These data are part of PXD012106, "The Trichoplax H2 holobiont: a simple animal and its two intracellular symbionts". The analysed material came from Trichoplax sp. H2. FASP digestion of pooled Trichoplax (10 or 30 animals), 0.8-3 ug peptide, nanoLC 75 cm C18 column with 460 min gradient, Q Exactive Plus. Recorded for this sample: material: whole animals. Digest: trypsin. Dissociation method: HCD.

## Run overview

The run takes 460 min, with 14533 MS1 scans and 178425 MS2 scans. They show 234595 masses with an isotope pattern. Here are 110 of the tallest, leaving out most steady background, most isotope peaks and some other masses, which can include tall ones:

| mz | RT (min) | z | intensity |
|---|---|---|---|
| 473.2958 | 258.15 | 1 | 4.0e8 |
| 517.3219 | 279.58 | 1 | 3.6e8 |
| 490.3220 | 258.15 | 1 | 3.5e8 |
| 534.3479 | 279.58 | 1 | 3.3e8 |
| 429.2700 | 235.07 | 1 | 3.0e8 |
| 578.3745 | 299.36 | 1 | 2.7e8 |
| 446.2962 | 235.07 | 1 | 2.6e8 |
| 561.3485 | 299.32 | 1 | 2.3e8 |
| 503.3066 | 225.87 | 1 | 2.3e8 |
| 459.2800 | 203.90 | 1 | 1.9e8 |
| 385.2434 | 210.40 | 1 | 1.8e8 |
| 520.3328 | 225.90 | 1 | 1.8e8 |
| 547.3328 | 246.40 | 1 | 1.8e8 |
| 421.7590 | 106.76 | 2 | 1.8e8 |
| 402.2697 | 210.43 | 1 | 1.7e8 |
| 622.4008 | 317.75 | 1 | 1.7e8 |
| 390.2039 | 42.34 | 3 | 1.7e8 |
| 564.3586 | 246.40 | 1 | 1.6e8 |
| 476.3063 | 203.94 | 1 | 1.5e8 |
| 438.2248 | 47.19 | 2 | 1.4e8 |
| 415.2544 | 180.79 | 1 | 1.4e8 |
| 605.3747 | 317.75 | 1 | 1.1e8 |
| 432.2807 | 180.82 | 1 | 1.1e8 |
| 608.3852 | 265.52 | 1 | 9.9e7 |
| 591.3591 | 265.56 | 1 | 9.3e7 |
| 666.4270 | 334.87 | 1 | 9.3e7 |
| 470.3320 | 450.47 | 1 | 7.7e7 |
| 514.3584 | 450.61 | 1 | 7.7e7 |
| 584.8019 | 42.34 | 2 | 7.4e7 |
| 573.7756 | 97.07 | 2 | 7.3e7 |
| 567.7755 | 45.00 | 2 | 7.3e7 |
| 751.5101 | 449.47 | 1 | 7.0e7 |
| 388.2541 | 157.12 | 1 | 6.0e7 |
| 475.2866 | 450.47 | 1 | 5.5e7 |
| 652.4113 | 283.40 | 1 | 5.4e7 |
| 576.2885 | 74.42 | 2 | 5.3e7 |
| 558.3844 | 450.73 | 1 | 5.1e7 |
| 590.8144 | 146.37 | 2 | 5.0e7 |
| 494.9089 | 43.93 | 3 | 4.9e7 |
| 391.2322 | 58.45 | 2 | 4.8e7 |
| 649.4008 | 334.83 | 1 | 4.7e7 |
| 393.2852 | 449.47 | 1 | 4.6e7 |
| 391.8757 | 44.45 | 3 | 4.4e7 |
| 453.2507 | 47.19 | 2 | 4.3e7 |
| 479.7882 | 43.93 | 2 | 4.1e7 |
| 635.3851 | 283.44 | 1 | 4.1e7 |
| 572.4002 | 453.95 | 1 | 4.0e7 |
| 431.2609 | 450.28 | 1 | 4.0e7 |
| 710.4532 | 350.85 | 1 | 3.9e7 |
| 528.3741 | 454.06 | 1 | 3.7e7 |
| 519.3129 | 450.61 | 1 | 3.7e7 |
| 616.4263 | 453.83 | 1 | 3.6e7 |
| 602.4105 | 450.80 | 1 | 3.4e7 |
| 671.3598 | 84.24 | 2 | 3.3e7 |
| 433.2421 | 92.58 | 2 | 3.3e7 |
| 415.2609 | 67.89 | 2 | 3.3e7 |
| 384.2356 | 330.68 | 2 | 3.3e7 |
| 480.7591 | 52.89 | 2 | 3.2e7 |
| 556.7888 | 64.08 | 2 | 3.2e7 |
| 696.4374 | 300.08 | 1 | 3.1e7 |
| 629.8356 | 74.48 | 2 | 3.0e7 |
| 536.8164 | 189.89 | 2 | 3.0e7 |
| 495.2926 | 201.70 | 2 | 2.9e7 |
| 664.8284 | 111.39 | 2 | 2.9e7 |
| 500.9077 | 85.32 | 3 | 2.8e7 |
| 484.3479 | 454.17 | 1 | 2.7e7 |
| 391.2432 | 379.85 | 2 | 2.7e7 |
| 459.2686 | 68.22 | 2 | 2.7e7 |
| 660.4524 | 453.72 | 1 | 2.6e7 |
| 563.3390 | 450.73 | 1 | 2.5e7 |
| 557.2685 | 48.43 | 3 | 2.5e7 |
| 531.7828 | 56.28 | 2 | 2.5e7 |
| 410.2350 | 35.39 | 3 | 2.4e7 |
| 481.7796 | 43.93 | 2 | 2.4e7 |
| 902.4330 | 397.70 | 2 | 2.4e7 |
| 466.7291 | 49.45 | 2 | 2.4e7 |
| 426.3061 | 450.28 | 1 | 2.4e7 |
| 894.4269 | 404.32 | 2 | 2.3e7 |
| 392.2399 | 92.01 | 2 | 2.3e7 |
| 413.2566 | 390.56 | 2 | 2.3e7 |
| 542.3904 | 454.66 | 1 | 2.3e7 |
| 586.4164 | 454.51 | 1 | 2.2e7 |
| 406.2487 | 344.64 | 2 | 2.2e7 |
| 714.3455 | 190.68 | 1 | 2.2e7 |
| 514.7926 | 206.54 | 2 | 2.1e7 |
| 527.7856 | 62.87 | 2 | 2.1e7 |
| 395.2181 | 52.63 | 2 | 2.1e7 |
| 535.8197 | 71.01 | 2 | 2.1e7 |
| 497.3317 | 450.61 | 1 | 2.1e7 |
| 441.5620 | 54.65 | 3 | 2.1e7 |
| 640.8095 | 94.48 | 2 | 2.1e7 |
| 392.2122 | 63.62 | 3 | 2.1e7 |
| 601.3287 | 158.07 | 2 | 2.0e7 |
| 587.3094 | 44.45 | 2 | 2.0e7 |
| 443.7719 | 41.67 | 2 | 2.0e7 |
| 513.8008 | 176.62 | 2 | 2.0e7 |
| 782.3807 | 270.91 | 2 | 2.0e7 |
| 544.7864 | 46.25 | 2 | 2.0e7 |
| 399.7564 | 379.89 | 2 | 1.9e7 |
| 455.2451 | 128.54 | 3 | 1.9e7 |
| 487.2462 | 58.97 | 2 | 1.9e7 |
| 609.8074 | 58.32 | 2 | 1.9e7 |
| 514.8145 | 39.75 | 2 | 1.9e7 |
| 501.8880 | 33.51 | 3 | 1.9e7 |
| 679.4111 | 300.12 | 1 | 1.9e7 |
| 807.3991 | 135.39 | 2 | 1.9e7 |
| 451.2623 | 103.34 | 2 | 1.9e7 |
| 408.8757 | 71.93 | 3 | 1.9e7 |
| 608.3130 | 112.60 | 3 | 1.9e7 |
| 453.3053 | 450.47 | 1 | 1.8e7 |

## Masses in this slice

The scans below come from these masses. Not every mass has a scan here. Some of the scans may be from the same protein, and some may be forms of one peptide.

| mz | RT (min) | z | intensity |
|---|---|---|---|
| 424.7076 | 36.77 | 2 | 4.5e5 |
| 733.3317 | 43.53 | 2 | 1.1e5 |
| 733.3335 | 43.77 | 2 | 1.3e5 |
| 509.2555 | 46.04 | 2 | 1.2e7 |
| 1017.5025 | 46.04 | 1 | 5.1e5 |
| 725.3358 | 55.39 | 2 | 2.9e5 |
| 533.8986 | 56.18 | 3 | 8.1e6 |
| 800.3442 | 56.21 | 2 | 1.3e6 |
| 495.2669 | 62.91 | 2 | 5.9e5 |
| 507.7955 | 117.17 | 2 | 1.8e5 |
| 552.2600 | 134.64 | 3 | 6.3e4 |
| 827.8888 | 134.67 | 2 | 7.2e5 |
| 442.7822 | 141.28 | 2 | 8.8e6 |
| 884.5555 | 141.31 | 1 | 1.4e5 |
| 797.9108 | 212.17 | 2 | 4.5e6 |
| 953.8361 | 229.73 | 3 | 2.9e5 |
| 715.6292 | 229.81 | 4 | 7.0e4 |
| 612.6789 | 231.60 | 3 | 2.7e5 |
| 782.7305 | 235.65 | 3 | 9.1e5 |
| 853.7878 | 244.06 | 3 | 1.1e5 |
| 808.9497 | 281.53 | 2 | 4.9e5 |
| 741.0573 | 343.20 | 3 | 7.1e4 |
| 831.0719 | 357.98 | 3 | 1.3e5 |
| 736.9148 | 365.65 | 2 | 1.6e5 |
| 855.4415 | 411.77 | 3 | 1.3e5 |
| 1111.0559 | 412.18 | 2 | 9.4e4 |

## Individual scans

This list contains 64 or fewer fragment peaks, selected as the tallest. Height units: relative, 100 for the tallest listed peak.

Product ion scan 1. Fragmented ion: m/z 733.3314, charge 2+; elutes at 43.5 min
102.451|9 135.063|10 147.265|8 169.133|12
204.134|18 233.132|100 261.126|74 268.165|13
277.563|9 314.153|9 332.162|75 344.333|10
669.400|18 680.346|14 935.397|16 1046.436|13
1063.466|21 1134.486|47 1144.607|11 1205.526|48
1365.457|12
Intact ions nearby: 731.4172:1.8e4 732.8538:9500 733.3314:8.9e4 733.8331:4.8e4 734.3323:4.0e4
Potential peptides:
1) M(+15.99)LAAQDDNTNTAGK (prob. 0.90)
From: Ras-related protein Rab-21 (TRIADDRAFT_61818, B3SC18, Trichoplax adhaerens)
Identified fragments:
m/z 204.13: y2+
m/z 233.13: a2+
m/z 261.13: b2+
m/z 268.17: b3-CH4SO+
m/z 314.15: b3-H2O+
m/z 332.16: b3+
m/z 935.40: y9+
m/z 1046.44: y10-NH3+
m/z 1063.47: y10+
m/z 1134.49: y11+
m/z 1205.53: y12+

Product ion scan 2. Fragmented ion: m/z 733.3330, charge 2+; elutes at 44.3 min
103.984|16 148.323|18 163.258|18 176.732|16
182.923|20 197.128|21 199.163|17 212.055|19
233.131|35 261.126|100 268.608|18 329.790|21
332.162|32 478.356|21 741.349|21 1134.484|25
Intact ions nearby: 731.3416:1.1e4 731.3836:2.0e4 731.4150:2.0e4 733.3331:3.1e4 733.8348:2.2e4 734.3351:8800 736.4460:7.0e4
Same precursor as scan 1. The peaks in common include scan 1's b2+, b3+ and y11+.
Potential peptides:
1) M(+15.99)LAAQDDNTNTAGK (prob. 0.60)
From: Ras-related protein Rab-21 (TRIADDRAFT_61818, B3SC18, Trichoplax adhaerens), if the peptide is right
Identified fragments:
m/z 197.13: b2-CH4SO+
m/z 233.13: a2+
m/z 261.13: b2+
m/z 332.16: b3+
m/z 1134.48: y11+

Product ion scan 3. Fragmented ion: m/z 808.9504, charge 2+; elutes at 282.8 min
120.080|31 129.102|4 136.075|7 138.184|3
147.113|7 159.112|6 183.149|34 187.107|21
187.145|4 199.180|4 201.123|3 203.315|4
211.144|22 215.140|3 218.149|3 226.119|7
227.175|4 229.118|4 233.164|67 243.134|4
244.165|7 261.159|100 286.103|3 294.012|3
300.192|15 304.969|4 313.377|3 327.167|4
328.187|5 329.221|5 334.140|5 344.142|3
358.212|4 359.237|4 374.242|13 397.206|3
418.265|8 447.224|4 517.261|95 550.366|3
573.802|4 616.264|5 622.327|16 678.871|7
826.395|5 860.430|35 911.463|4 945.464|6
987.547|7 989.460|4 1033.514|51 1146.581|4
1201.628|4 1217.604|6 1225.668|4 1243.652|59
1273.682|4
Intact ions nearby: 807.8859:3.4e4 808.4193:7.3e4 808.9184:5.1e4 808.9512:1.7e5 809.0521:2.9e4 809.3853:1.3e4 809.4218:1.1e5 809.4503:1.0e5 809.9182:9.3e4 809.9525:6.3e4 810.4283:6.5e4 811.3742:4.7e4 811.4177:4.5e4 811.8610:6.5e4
Potential peptides: none found

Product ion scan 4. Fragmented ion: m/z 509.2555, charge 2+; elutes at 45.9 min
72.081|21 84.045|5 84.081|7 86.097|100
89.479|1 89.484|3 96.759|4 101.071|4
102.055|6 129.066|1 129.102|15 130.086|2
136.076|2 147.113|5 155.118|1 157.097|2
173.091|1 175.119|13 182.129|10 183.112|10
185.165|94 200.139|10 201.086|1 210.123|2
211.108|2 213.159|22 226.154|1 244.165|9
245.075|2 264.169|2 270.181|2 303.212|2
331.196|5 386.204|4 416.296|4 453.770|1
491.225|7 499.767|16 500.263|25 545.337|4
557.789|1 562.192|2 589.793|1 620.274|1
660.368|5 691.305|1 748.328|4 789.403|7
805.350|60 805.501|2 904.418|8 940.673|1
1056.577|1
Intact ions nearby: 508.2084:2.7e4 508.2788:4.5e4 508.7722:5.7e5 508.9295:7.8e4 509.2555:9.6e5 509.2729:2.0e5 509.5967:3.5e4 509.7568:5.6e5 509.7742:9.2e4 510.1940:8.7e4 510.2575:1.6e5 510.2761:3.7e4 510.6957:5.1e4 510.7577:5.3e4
Potential peptides:
1) IVGGAEC(+57.02)SPK (prob. 0.99)
From: CUB domain-containing protein (TRIADDRAFT_55983, B3RTN0, Trichoplax adhaerens)
Identified fragments:
m/z 72.08: immonium V
m/z 84.05: immonium E-H2O
m/z 84.08: immonium K-NH3
m/z 86.10: immonium L/I
m/z 101.07: GA-CO internal
m/z 102.06: immonium E
m/z 129.07: GA internal
m/z 129.10: y1-H2O+
m/z 130.09: y1-NH3+
m/z 147.11: y1+
m/z 157.10: VG internal
m/z 173.09: AE-CO internal
m/z 185.17: a2+
m/z 201.09: AE internal
m/z 213.16: b2+
m/z 226.15: y2-H2O+
m/z 244.17: y2+
m/z 270.18: b3+
m/z 331.20: y3+
m/z 491.23: y4+
m/z 620.27: y5+
m/z 691.31: y6+
m/z 748.33: y7+
m/z 805.35: y8+
m/z 904.42: y9+

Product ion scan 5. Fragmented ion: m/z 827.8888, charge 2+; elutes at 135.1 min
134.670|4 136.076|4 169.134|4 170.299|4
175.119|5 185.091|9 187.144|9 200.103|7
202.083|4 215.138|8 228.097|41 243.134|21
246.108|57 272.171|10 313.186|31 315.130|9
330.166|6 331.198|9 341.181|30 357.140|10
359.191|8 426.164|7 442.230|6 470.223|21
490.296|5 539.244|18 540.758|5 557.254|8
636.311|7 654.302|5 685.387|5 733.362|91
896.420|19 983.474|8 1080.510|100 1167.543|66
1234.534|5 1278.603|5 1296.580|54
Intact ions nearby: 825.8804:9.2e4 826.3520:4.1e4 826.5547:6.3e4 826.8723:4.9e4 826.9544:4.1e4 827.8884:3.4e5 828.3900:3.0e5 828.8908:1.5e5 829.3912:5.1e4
Potential peptides:
1) SGTIESPSYPSNYPR (prob. 0.99)
From: CUB domain-containing protein (TRIADDRAFT_55983, B3RTN0, Trichoplax adhaerens)
Identified fragments:
m/z 136.08: immonium Y
m/z 175.12: y1+
m/z 185.09: SP internal
m/z 187.14: TI-CO internal
m/z 202.08: SN internal
m/z 215.14: TI internal
m/z 228.10: b3-H2O+
m/z 243.13: IE internal
m/z 246.11: b3+
m/z 272.17: y2+
m/z 330.17: IES internal
m/z 331.20: a4+
m/z 341.18: b4-H2O+
m/z 359.19: b4+
m/z 470.22: b5-H2O+
m/z 540.76: y9++
m/z 557.25: b6-H2O+
m/z 636.31: y5+
m/z 654.30: b7-H2O+
m/z 733.36: y6+
m/z 896.42: y7+
m/z 1080.51: y9+
m/z 1167.54: y10+
m/z 1296.58: y11+

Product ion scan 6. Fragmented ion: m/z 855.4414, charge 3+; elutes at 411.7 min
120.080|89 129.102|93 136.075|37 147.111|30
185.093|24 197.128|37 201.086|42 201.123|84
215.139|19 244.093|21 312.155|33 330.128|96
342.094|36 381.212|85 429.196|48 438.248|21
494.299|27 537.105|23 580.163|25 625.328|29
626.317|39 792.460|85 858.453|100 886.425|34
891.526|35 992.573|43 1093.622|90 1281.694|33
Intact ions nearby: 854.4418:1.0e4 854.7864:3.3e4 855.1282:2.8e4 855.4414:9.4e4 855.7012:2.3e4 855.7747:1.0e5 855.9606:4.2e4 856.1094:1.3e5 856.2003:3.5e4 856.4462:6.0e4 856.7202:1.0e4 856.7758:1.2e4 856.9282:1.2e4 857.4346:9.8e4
Potential peptides:
1) QLSSNIDQIEDDITTVNALLSFK (prob. 0.90)
From: Uncharacterized protein (TRIADDRAFT_60012, B3S725, Trichoplax adhaerens)
Identified fragments:
m/z 120.08: immonium F
m/z 129.10: y1-H2O+
m/z 147.11: y1+
m/z 197.13: IT-H2O internal
m/z 201.12: LS internal
m/z 215.14: IT internal
m/z 244.09: DQ internal
m/z 312.16: b3-NH3+
m/z 381.21: y3+
m/z 494.30: y4+
m/z 625.33: b6-H2O+
m/z 626.32: b6-NH3+
m/z 792.46: y7+
m/z 886.43: b8+
m/z 891.53: y8+
m/z 992.57: y9+
m/z 1093.62: y10+

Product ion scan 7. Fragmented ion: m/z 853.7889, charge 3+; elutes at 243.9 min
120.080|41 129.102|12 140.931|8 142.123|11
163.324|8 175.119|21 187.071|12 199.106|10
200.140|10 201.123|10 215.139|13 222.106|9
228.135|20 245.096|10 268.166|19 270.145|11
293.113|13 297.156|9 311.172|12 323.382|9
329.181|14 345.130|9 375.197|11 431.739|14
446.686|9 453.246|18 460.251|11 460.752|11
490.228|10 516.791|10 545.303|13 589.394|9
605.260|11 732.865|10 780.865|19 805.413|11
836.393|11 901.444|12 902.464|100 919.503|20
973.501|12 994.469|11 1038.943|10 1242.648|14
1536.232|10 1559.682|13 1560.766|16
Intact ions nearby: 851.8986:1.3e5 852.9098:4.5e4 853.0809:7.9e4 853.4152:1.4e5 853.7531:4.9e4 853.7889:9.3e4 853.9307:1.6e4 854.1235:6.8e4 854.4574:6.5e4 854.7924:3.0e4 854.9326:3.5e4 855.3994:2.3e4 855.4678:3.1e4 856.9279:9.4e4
Potential peptides:
1) VPAQGVPAAAGLGIDPTAAPGSGSQITR (prob. 0.90)
From: Splicing factor U2AF subunit (TRIADDRAFT_21652, B3RQ51, Trichoplax adhaerens)
Identified fragments:
m/z 175.12: y1+
m/z 228.14: GLG internal
m/z 268.17: b3+
m/z 270.15: PTA internal
m/z 297.16: PAQ internal
m/z 311.17: PAAA internal
m/z 329.18: SQI internal
m/z 453.25: b5+
m/z 805.41: y8+
m/z 902.46: y9+
m/z 919.50: b11+
m/z 973.50: y10+
m/z 1242.65: y13+

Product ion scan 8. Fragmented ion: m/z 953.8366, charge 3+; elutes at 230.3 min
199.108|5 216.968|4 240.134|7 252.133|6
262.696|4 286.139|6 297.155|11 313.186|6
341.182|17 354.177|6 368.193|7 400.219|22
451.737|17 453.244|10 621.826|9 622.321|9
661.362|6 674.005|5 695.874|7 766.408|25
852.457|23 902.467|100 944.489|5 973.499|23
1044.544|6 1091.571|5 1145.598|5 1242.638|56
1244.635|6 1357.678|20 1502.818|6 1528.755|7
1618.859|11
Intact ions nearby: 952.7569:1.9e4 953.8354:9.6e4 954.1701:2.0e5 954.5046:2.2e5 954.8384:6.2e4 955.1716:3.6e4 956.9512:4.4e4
Against scan 7, this peptide measures about 300.14 Da heavier. Shared peaks include that scan's y9+, y10+ and y13+.
Potential peptides:
1) DGKVPAQGVPAAAGLGIDPTAAPGSGSQITR (prob. 0.90)
From: Splicing factor U2AF subunit (TRIADDRAFT_21652, B3RQ51, Trichoplax adhaerens)
Identified fragments:
m/z 199.11: PT internal
m/z 240.13: b5-H2O++
m/z 286.14: GID internal
m/z 297.16: PAQ internal
m/z 313.19: AAGL internal
m/z 341.18: PTAA internal
m/z 354.18: PAQG internal
m/z 368.19: b8-H2O++
m/z 400.22: b4+
m/z 451.74: y9++
m/z 453.24: PAQGV internal
m/z 621.83: y13++
m/z 661.36: y6+
m/z 852.46: b9+
m/z 902.47: y9+
m/z 973.50: y10+
m/z 1044.54: y11+
m/z 1091.57: b12+
m/z 1145.60: y12+
m/z 1242.64: y13+
m/z 1357.68: y14+
m/z 1502.82: b17+

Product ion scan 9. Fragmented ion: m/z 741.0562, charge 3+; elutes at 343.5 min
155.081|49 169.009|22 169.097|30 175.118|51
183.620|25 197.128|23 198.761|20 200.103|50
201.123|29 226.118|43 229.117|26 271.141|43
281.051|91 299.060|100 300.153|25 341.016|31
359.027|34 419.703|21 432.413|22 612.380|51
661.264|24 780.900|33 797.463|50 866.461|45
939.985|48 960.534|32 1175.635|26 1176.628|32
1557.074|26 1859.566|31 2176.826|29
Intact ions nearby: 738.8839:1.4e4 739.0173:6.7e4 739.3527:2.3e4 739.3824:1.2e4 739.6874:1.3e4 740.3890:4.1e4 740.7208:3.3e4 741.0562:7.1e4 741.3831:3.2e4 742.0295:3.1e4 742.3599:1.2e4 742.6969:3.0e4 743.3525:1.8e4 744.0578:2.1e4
Potential peptides: unidentified

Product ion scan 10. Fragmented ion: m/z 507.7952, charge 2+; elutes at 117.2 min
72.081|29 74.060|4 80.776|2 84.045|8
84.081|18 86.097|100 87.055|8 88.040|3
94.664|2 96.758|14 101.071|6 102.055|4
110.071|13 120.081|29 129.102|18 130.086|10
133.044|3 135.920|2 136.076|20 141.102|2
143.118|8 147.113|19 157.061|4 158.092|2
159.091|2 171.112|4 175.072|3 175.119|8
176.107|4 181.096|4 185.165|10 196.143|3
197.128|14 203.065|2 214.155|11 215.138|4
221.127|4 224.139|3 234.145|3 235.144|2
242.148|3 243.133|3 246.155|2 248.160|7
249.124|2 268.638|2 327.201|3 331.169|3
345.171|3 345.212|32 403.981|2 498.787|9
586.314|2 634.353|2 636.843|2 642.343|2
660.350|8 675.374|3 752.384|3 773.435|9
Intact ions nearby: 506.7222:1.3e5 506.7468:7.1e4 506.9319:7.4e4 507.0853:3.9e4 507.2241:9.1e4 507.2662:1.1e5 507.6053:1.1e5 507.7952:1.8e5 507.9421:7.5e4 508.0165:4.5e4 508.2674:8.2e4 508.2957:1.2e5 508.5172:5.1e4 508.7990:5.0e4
Potential peptides:
1) QLLESVPTK (prob. 0.98)
From: Uncharacterized protein (TRIADDRAFT_60012, B3S725, Trichoplax adhaerens)
Identified fragments:
m/z 72.08: immonium V
m/z 74.06: immonium T
m/z 84.05: immonium E-H2O
m/z 84.08: immonium K-NH3
m/z 86.10: immonium L/I
m/z 101.07: a1+
m/z 102.06: immonium E
m/z 129.10: y1-H2O+
m/z 130.09: y1-NH3+
m/z 147.11: y1+
m/z 197.13: VP internal
m/z 214.16: a2+
m/z 215.14: LE-CO internal
m/z 224.14: b2-H2O+
m/z 242.15: b2+
m/z 243.13: LE internal
m/z 248.16: y2+
m/z 327.20: y3-H2O+
m/z 345.21: y3+
m/z 498.79: parent-H2O++
m/z 642.34: y6-H2O+
m/z 660.35: y6+
m/z 773.44: y7+

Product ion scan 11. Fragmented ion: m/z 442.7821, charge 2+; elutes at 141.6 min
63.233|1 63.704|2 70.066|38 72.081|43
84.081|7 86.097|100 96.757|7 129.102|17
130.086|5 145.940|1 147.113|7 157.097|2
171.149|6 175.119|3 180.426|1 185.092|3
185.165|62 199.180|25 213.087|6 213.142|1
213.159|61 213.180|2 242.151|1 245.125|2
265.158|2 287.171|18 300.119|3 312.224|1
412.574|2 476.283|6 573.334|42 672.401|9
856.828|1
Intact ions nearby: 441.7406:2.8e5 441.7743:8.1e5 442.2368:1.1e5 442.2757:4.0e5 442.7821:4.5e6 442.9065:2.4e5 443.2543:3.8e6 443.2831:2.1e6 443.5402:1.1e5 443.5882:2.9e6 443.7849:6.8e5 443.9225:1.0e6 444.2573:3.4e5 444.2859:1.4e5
Potential peptides:
1) VIVPTISR (prob. 0.95)
From: CUB domain-containing protein (TRIADDRAFT_55983, B3RTN0, Trichoplax adhaerens)
Identified fragments:
m/z 70.07: immonium P
m/z 72.08: immonium V
m/z 86.10: immonium L/I
m/z 175.12: y1+
m/z 185.17: a2+
m/z 213.16: b2+
m/z 245.13: y2-NH3+
m/z 287.17: y5++
m/z 312.22: b3+
m/z 476.28: y4+
m/z 573.33: y5+
m/z 672.40: y6+

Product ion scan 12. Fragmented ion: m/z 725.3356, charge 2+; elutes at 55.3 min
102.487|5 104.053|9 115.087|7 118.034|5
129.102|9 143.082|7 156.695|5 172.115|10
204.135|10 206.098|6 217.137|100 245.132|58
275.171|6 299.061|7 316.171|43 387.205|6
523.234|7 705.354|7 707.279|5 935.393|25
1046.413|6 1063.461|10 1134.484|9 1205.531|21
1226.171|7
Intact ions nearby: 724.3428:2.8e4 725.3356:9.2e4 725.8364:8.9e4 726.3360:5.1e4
Against scan 1, this peptide measures about 15.99 Da lighter. Recurring here: scan 1's y2+, y9+, y10+, y11+ and y12+. Moved by the same mass: scan 1's b2+ to 245.13, b3+ to 316.17.
Potential peptides:
1) MLAAQDDNTNTAGK (prob. 0.99)
From: Ras-related protein Rab-21 (TRIADDRAFT_61818, B3SC18, Trichoplax adhaerens)
Identified fragments:
m/z 104.05: immonium M
m/z 115.09: AA-CO internal
m/z 129.10: y1-H2O+
m/z 143.08: AA internal
m/z 204.14: y2+
m/z 217.14: a2+
m/z 245.13: b2+
m/z 275.17: y3+
m/z 316.17: b3+
m/z 387.21: b4+
m/z 523.23: y10-H2O++
m/z 705.35: y7+
m/z 935.39: y9+
m/z 1063.46: y10+
m/z 1134.48: y11+
m/z 1205.53: y12+

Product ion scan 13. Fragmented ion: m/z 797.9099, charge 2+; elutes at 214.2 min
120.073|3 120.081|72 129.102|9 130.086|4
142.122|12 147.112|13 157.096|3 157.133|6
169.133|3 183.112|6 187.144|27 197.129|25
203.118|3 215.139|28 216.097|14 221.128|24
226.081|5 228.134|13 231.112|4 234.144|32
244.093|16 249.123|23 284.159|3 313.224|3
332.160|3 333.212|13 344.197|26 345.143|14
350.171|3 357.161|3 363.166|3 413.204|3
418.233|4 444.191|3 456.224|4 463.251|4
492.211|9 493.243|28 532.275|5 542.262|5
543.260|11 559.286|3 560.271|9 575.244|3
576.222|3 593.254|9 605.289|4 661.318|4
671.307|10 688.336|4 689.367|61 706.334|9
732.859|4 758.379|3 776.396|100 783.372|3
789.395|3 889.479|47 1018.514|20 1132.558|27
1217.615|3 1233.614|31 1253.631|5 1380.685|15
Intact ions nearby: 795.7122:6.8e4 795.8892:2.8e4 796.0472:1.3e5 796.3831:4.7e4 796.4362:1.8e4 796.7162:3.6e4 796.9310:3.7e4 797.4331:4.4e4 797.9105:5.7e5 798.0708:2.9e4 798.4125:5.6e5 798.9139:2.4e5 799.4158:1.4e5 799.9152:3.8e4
Potential peptides:
1) ITFTNEISPVC(+57.02)VSK (prob. 0.99)
From: CUB domain-containing protein (TRIADDRAFT_55983, B3RTN0, Trichoplax adhaerens)
Identified fragments:
m/z 120.08: immonium F
m/z 129.10: y1-H2O+
m/z 130.09: y1-NH3+
m/z 147.11: y1+
m/z 187.14: a2+
m/z 197.13: b2-H2O+
m/z 215.14: b2+
m/z 216.10: TN internal
m/z 221.13: TF-CO internal
m/z 226.08: NE-H2O internal
m/z 231.11: TF-H2O internal
m/z 234.14: y2+
m/z 244.09: NE internal
m/z 249.12: TF internal
m/z 284.16: SPV internal
m/z 332.16: TFT-H2O internal
m/z 333.21: y3+
m/z 344.20: b3-H2O+
m/z 345.14: TNE internal
m/z 350.17: TFT internal
m/z 357.16: PVC(+57.02) internal
m/z 363.17: FTN internal
m/z 444.19: SPVC(+57.02) internal
m/z 456.22: PVC(+57.02)V internal
m/z 463.25: b4+
m/z 492.21: FTNE internal
m/z 493.24: y4+
m/z 543.26: PVC(+57.02)VS internal
m/z 559.29: b5-H2O+
m/z 560.27: b5-NH3+
m/z 688.34: b6-H2O+
m/z 689.37: y6+
m/z 706.33: b6+
m/z 732.86: y13-NH3++
m/z 758.38: y7-H2O+
m/z 776.40: y7+
m/z 789.40: parent-NH3++
m/z 889.48: y8+
m/z 1018.51: y9+
m/z 1132.56: y10+
m/z 1233.61: y11+
m/z 1380.69: y12+

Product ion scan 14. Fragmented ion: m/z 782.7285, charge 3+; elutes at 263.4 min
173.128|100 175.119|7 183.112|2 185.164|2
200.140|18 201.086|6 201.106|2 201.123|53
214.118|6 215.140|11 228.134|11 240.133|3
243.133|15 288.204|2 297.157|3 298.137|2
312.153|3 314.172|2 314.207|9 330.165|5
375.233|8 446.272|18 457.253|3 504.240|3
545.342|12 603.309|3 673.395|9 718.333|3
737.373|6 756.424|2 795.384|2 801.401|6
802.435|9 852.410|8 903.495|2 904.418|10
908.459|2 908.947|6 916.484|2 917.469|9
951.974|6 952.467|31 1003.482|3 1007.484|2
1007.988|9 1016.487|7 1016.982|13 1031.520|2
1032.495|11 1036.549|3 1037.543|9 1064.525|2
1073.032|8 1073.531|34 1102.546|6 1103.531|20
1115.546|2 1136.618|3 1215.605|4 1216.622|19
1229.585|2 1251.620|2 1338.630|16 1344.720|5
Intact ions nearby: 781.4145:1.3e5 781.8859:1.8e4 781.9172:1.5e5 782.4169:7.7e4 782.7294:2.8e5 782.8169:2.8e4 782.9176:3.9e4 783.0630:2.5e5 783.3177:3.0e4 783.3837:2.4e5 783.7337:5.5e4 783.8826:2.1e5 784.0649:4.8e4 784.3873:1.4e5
Potential peptides: unassigned

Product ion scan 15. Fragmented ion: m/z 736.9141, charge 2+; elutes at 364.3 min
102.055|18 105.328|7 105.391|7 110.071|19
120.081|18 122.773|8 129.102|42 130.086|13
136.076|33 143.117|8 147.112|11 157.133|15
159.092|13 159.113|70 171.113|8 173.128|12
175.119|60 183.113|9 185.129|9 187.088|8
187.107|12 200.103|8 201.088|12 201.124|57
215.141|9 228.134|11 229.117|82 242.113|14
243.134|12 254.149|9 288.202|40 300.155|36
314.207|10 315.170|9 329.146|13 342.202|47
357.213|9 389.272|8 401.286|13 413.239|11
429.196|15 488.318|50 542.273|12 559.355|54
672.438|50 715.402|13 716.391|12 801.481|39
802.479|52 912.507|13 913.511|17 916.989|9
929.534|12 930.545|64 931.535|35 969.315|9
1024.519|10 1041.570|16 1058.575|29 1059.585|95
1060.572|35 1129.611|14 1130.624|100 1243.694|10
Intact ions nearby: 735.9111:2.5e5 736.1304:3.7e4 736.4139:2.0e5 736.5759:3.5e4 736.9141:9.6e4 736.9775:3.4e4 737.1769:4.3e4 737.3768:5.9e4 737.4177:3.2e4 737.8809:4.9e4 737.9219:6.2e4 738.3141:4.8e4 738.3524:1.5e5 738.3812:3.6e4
Potential peptides:
1) LADIENIITTELK (prob. 0.90)
From: Uncharacterized protein (TRIADDRAFT_60012, B3S725, Trichoplax adhaerens)
Identified fragments:
m/z 102.06: immonium E
m/z 129.10: y1-H2O+
m/z 130.09: y1-NH3+
m/z 147.11: y1+
m/z 157.13: a2+
m/z 185.13: b2+
m/z 300.16: b3+
m/z 413.24: b4+
m/z 542.27: b5+
m/z 931.54: y8+
m/z 1060.57: y9+
Likely interfering peptide: LDIAEQELASLIR [z=2] - y1+ 175.12, b2+ 229.12, y2+ 288.20, b3+ 342.20, y3+ 401.29, y4+ 488.32, y5+ 559.36, y6+ 672.44, y7+ 801.48, y8+ 929.53, y9+ 1058.58, y10+ 1129.61

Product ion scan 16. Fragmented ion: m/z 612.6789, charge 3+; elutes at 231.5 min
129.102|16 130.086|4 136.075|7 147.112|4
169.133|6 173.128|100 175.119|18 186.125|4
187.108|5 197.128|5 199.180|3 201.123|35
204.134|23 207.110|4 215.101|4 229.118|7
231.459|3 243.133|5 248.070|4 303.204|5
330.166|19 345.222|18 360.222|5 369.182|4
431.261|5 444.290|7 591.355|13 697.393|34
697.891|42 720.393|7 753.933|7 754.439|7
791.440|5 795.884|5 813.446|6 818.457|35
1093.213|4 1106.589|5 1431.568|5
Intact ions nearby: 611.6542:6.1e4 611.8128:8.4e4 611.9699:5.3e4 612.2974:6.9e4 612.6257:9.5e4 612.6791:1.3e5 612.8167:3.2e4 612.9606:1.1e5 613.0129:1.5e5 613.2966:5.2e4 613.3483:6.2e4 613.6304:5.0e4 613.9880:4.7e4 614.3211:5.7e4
Potential peptides:
1) SLEIPRPIEGVDVAGVGK (prob. 0.90)
From: Splicing factor U2AF subunit (TRIADDRAFT_21652, B3RQ51, Trichoplax adhaerens)
Identified fragments:
m/z 129.10: y1-H2O+
m/z 130.09: y1-NH3+
m/z 147.11: y1+
m/z 173.13: a2+
m/z 186.13: y2-H2O+
m/z 187.11: y2-NH3+
m/z 201.12: b2+
m/z 204.13: y2+
m/z 215.10: VD internal
m/z 243.13: LE internal
m/z 303.20: y3+
m/z 330.17: b3+
m/z 360.22: y4+
m/z 431.26: y5+
m/z 697.39: y14++
m/z 697.89: y14++ M+1
m/z 753.93: y15++
m/z 754.44: y15++ M+1
m/z 818.46: y16++

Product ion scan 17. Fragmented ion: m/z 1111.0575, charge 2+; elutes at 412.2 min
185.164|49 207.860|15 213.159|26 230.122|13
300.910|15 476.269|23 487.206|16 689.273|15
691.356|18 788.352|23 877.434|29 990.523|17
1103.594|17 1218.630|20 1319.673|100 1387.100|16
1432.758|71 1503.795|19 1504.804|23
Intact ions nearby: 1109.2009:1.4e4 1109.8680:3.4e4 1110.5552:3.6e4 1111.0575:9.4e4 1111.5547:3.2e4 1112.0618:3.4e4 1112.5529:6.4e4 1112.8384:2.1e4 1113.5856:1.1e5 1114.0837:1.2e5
Potential peptides:
1) VLEEDMAITDLLWQSLTDK picked at isotope +1 (prob. 0.99)
From: Uncharacterized protein (TRIADDRAFT_60012, B3S725, Trichoplax adhaerens)
Identified fragments:
m/z 185.16: a2+
m/z 213.16: b2+
m/z 476.27: y4+
m/z 691.36: y6+
m/z 788.35: b7+
m/z 877.43: y7+
m/z 990.52: y8+
m/z 1103.59: y9+
m/z 1218.63: y10+
m/z 1319.67: y11+
m/z 1432.76: y12+
m/z 1503.80: y13+
m/z 1504.80: y13+ M+1

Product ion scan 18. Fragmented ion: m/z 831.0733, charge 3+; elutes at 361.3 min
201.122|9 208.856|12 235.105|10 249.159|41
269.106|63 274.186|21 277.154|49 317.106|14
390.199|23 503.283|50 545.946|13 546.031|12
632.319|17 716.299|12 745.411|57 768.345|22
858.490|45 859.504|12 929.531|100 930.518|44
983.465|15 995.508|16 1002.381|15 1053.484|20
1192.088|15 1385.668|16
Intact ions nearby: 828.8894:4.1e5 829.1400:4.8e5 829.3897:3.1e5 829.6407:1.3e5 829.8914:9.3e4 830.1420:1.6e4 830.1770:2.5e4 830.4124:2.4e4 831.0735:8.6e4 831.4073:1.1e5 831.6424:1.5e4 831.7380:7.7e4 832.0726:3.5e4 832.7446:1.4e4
Potential peptides:
1) MHPSYDTSTLSNDIAIIELNEK (prob. 0.90)
From: CUB domain-containing protein (TRIADDRAFT_55983, B3RTN0, Trichoplax adhaerens)
Identified fragments:
m/z 201.12: LS internal
m/z 269.11: b2+
m/z 390.20: y3+
m/z 503.28: y4+
m/z 632.32: y5+
m/z 716.30: b13-H2O++
m/z 745.41: y6+
m/z 858.49: y7+
m/z 929.53: y8+

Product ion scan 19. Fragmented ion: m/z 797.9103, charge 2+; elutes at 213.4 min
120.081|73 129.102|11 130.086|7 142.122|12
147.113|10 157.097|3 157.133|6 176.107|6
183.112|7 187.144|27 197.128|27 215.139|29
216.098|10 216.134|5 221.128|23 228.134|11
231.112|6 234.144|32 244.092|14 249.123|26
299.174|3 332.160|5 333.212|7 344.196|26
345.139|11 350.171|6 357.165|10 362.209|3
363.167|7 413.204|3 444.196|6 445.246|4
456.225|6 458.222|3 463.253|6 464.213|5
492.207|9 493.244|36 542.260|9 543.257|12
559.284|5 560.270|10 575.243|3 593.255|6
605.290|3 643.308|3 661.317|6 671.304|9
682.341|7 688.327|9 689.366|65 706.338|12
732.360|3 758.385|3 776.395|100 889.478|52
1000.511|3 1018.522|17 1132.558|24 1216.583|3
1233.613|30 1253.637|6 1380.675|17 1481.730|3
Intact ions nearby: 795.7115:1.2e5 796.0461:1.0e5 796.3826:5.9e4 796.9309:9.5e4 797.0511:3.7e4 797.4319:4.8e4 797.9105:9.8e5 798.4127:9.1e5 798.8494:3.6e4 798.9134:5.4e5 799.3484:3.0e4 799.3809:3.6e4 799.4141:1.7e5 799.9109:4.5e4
The same precursor as scan 13. The peaks in common include scan 13's y4+, y6+, y7+, y8+, y9+, y10+, y11+ and y12+.
Potential peptides:
1) ITFTNEISPVC(+57.02)VSK (prob. 0.99)
From: CUB domain-containing protein (TRIADDRAFT_55983, B3RTN0, Trichoplax adhaerens)
Identified fragments:
m/z 120.08: immonium F
m/z 129.10: y1-H2O+
m/z 130.09: y1-NH3+
m/z 147.11: y1+
m/z 187.14: a2+
m/z 197.13: b2-H2O+
m/z 215.14: b2+
m/z 216.10: TN internal
m/z 216.13: y2-H2O+
m/z 221.13: TF-CO internal
m/z 231.11: TF-H2O internal
m/z 234.14: y2+
m/z 244.09: NE internal
m/z 249.12: TF internal
m/z 332.16: TFT-H2O internal
m/z 333.21: y3+
m/z 344.20: b3-H2O+
m/z 345.14: TNE internal
m/z 350.17: TFT internal
m/z 362.21: b3+
m/z 363.17: FTN internal
m/z 445.25: y8++
m/z 456.23: PVC(+57.02)V internal
m/z 458.22: TNEI internal
m/z 463.25: b4+
m/z 464.21: TFTN internal
m/z 492.21: FTNE internal
m/z 493.24: y4+
m/z 543.26: PVC(+57.02)VS internal
m/z 559.28: b5-H2O+
m/z 560.27: b5-NH3+
m/z 688.33: b6-H2O+
m/z 689.37: y6+
m/z 706.34: b6+
m/z 732.36: y13-H2O++
m/z 758.39: y7-H2O+
m/z 776.40: y7+
m/z 889.48: y8+
m/z 1000.51: y9-H2O+
m/z 1018.52: y9+
m/z 1132.56: y10+
m/z 1216.58: y11-NH3+
m/z 1233.61: y11+
m/z 1380.68: y12+
m/z 1481.73: y13+

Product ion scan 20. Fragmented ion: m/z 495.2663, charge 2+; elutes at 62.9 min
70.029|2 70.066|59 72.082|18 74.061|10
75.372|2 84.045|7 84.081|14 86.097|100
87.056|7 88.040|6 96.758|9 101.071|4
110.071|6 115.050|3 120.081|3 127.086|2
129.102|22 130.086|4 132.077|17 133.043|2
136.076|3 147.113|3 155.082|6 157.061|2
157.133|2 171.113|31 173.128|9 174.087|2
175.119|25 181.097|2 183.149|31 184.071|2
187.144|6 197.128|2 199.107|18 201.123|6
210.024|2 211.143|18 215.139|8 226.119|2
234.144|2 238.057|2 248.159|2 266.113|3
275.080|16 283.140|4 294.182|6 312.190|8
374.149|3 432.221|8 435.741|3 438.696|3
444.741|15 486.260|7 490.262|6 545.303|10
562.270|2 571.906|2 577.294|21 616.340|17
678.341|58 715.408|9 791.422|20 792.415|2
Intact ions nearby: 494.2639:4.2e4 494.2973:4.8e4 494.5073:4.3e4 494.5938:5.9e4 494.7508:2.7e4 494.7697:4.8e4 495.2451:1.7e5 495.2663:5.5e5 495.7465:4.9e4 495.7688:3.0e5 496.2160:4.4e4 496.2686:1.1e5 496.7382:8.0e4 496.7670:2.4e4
Potential peptides:
1) TPITSSVER (prob. 0.99)
From: Uncharacterized protein (TRIADDRAFT_60012, B3S725, Trichoplax adhaerens)
Identified fragments:
m/z 70.07: immonium P
m/z 72.08: immonium V
m/z 74.06: a1+
m/z 84.05: immonium E-H2O
m/z 86.10: immonium L/I
m/z 171.11: a2+
m/z 175.12: y1+
m/z 181.10: b2-H2O+
m/z 183.15: PI-CO internal
m/z 187.14: IT-CO internal
m/z 197.13: IT-H2O internal
m/z 199.11: b2+
m/z 211.14: PI internal
m/z 215.14: IT internal
m/z 294.18: b3-H2O+
m/z 312.19: b3+
m/z 435.74: y8-H2O++
m/z 444.74: y8++
m/z 486.26: parent-H2O++
m/z 490.26: y4+
m/z 577.29: y5+
m/z 678.34: y6+
m/z 791.42: y7+
Likely interfering peptide: NC(+57.02)VAIAADR [z=2] - b2+ 275.08, b3+ 374.15, y4+ 432.22, y5+ 545.30, y6+ 616.34, y7+ 715.41

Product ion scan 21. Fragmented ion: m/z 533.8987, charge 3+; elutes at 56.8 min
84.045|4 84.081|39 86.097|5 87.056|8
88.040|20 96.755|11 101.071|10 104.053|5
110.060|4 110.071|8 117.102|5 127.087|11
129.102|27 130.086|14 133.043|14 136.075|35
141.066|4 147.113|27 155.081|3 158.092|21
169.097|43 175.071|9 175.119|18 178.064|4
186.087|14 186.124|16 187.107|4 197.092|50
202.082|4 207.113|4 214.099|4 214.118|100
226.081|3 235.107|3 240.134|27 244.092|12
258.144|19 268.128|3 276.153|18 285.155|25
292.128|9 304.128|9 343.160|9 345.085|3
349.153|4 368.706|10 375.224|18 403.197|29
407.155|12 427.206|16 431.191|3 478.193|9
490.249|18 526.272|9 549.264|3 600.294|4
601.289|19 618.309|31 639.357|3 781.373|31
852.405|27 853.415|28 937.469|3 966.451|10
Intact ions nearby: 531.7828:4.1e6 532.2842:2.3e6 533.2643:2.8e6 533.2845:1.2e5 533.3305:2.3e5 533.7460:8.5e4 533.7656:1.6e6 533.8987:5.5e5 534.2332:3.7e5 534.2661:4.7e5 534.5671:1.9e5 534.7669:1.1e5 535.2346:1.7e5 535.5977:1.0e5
Potential peptides:
1) DSC(+57.02)QGDSGGPLVHDR (prob. 0.90)
From: CUB domain-containing protein (TRIADDRAFT_55983, B3RTN0, Trichoplax adhaerens)
Identified fragments:
m/z 84.05: immonium Q-NH3
m/z 86.10: immonium L/I
m/z 88.04: a1+
m/z 101.07: immonium Q
m/z 110.07: immonium H
m/z 133.04: immonium C(cam)
m/z 158.09: y1-NH3+
m/z 175.07: a2+
m/z 175.12: y1+
m/z 345.09: b3-H2O+
m/z 368.71: y6++
m/z 427.21: y3+
m/z 526.27: y4+
m/z 639.36: y5+
m/z 937.47: y9+

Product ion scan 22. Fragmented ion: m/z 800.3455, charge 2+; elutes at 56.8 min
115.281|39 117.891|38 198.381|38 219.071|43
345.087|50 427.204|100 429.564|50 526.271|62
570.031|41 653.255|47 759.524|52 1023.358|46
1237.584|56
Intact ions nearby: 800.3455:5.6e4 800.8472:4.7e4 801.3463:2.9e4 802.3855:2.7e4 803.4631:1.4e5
Potential peptides:
1) DSC(+57.02)QGDSGGPLVHDR (prob. 0.60)
From: CUB domain-containing protein (TRIADDRAFT_55983, B3RTN0, Trichoplax adhaerens), if the peptide is right
Identified fragments:
m/z 345.09: b3-H2O+
m/z 427.20: y3+
m/z 526.27: y4+
m/z 1237.58: y12+

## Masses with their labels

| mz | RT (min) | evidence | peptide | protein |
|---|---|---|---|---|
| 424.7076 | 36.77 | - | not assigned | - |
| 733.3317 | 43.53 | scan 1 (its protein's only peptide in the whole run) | M(+15.99)LAAQDDNTNTAGK | Ras-related protein Rab-21 (B3SC18) (rests on one peptide) |
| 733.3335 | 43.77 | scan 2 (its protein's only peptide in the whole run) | M(+15.99)LAAQDDNTNTAGK (uncertain) | Ras-related protein Rab-21 (B3SC18), if the peptide is right (rests on one peptide) |
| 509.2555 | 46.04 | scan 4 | IVGGAEC(+57.02)SPK | CUB domain-containing protein (B3RTN0) |
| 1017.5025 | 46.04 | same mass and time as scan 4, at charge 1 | IVGGAEC(+57.02)SPK | CUB domain-containing protein (B3RTN0) |
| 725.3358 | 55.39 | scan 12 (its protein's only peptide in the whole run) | MLAAQDDNTNTAGK | Ras-related protein Rab-21 (B3SC18) (rests on one peptide) |
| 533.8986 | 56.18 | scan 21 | DSC(+57.02)QGDSGGPLVHDR | CUB domain-containing protein (B3RTN0) |
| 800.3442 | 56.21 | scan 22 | DSC(+57.02)QGDSGGPLVHDR (uncertain) | CUB domain-containing protein (B3RTN0), if the peptide is right |
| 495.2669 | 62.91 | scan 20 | TPITSSVER | Uncharacterized protein (B3S725) |
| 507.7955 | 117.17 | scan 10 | QLLESVPTK | Uncharacterized protein (B3S725) |
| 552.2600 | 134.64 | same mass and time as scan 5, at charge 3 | SGTIESPSYPSNYPR | CUB domain-containing protein (B3RTN0) |
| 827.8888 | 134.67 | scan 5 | SGTIESPSYPSNYPR | CUB domain-containing protein (B3RTN0) |
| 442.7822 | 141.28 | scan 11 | VIVPTISR | CUB domain-containing protein (B3RTN0) |
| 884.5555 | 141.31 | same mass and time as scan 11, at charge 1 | VIVPTISR | CUB domain-containing protein (B3RTN0) |
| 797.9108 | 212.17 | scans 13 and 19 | ITFTNEISPVC(+57.02)VSK | CUB domain-containing protein (B3RTN0) |
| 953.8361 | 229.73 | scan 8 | DGKVPAQGVPAAAGLGIDPTAAPGSGSQITR | Splicing factor U2AF subunit (B3RQ51) |
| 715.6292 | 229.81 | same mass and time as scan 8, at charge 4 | DGKVPAQGVPAAAGLGIDPTAAPGSGSQITR | Splicing factor U2AF subunit (B3RQ51) |
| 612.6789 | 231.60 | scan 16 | SLEIPRPIEGVDVAGVGK | Splicing factor U2AF subunit (B3RQ51) |
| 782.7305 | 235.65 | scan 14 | not assigned | - |
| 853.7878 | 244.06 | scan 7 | VPAQGVPAAAGLGIDPTAAPGSGSQITR | Splicing factor U2AF subunit (B3RQ51) |
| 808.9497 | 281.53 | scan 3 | not assigned | - |
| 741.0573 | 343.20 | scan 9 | not assigned | - |
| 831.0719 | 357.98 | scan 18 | MHPSYDTSTLSNDIAIIELNEK | CUB domain-containing protein (B3RTN0) |
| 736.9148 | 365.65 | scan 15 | LADIENIITTELK | Uncharacterized protein (B3S725) |
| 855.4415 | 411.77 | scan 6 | QLSSNIDQIEDDITTVNALLSFK | Uncharacterized protein (B3S725) |
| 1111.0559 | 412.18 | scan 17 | VLEEDMAITDLLWQSLTDK picked at isotope +1 | Uncharacterized protein (B3S725) |

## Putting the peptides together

- Scans 4, 5, 11, 13, 18, 19 and 21: 6 peptides of CUB domain-containing protein (TRIADDRAFT_55983, B3RTN0, Trichoplax adhaerens). These scans cover residues 36-50, 173-182, 251-286, 316-323 and 351-365 of its 408 residues. Scan 22 may belong here too.
- Scans 6, 10, 15, 17 and 20: 5 peptides of Uncharacterized protein (TRIADDRAFT_60012, B3S725, Trichoplax adhaerens). These scans cover residues 75-87, 268-276, 621-639, 648-670 and 692-700 of its 914 residues.
- Scans 7, 8 and 16: 3 peptides of Splicing factor U2AF subunit (TRIADDRAFT_21652, B3RQ51, Trichoplax adhaerens). These scans cover residues 121-151 and 416-433 of its 476 residues.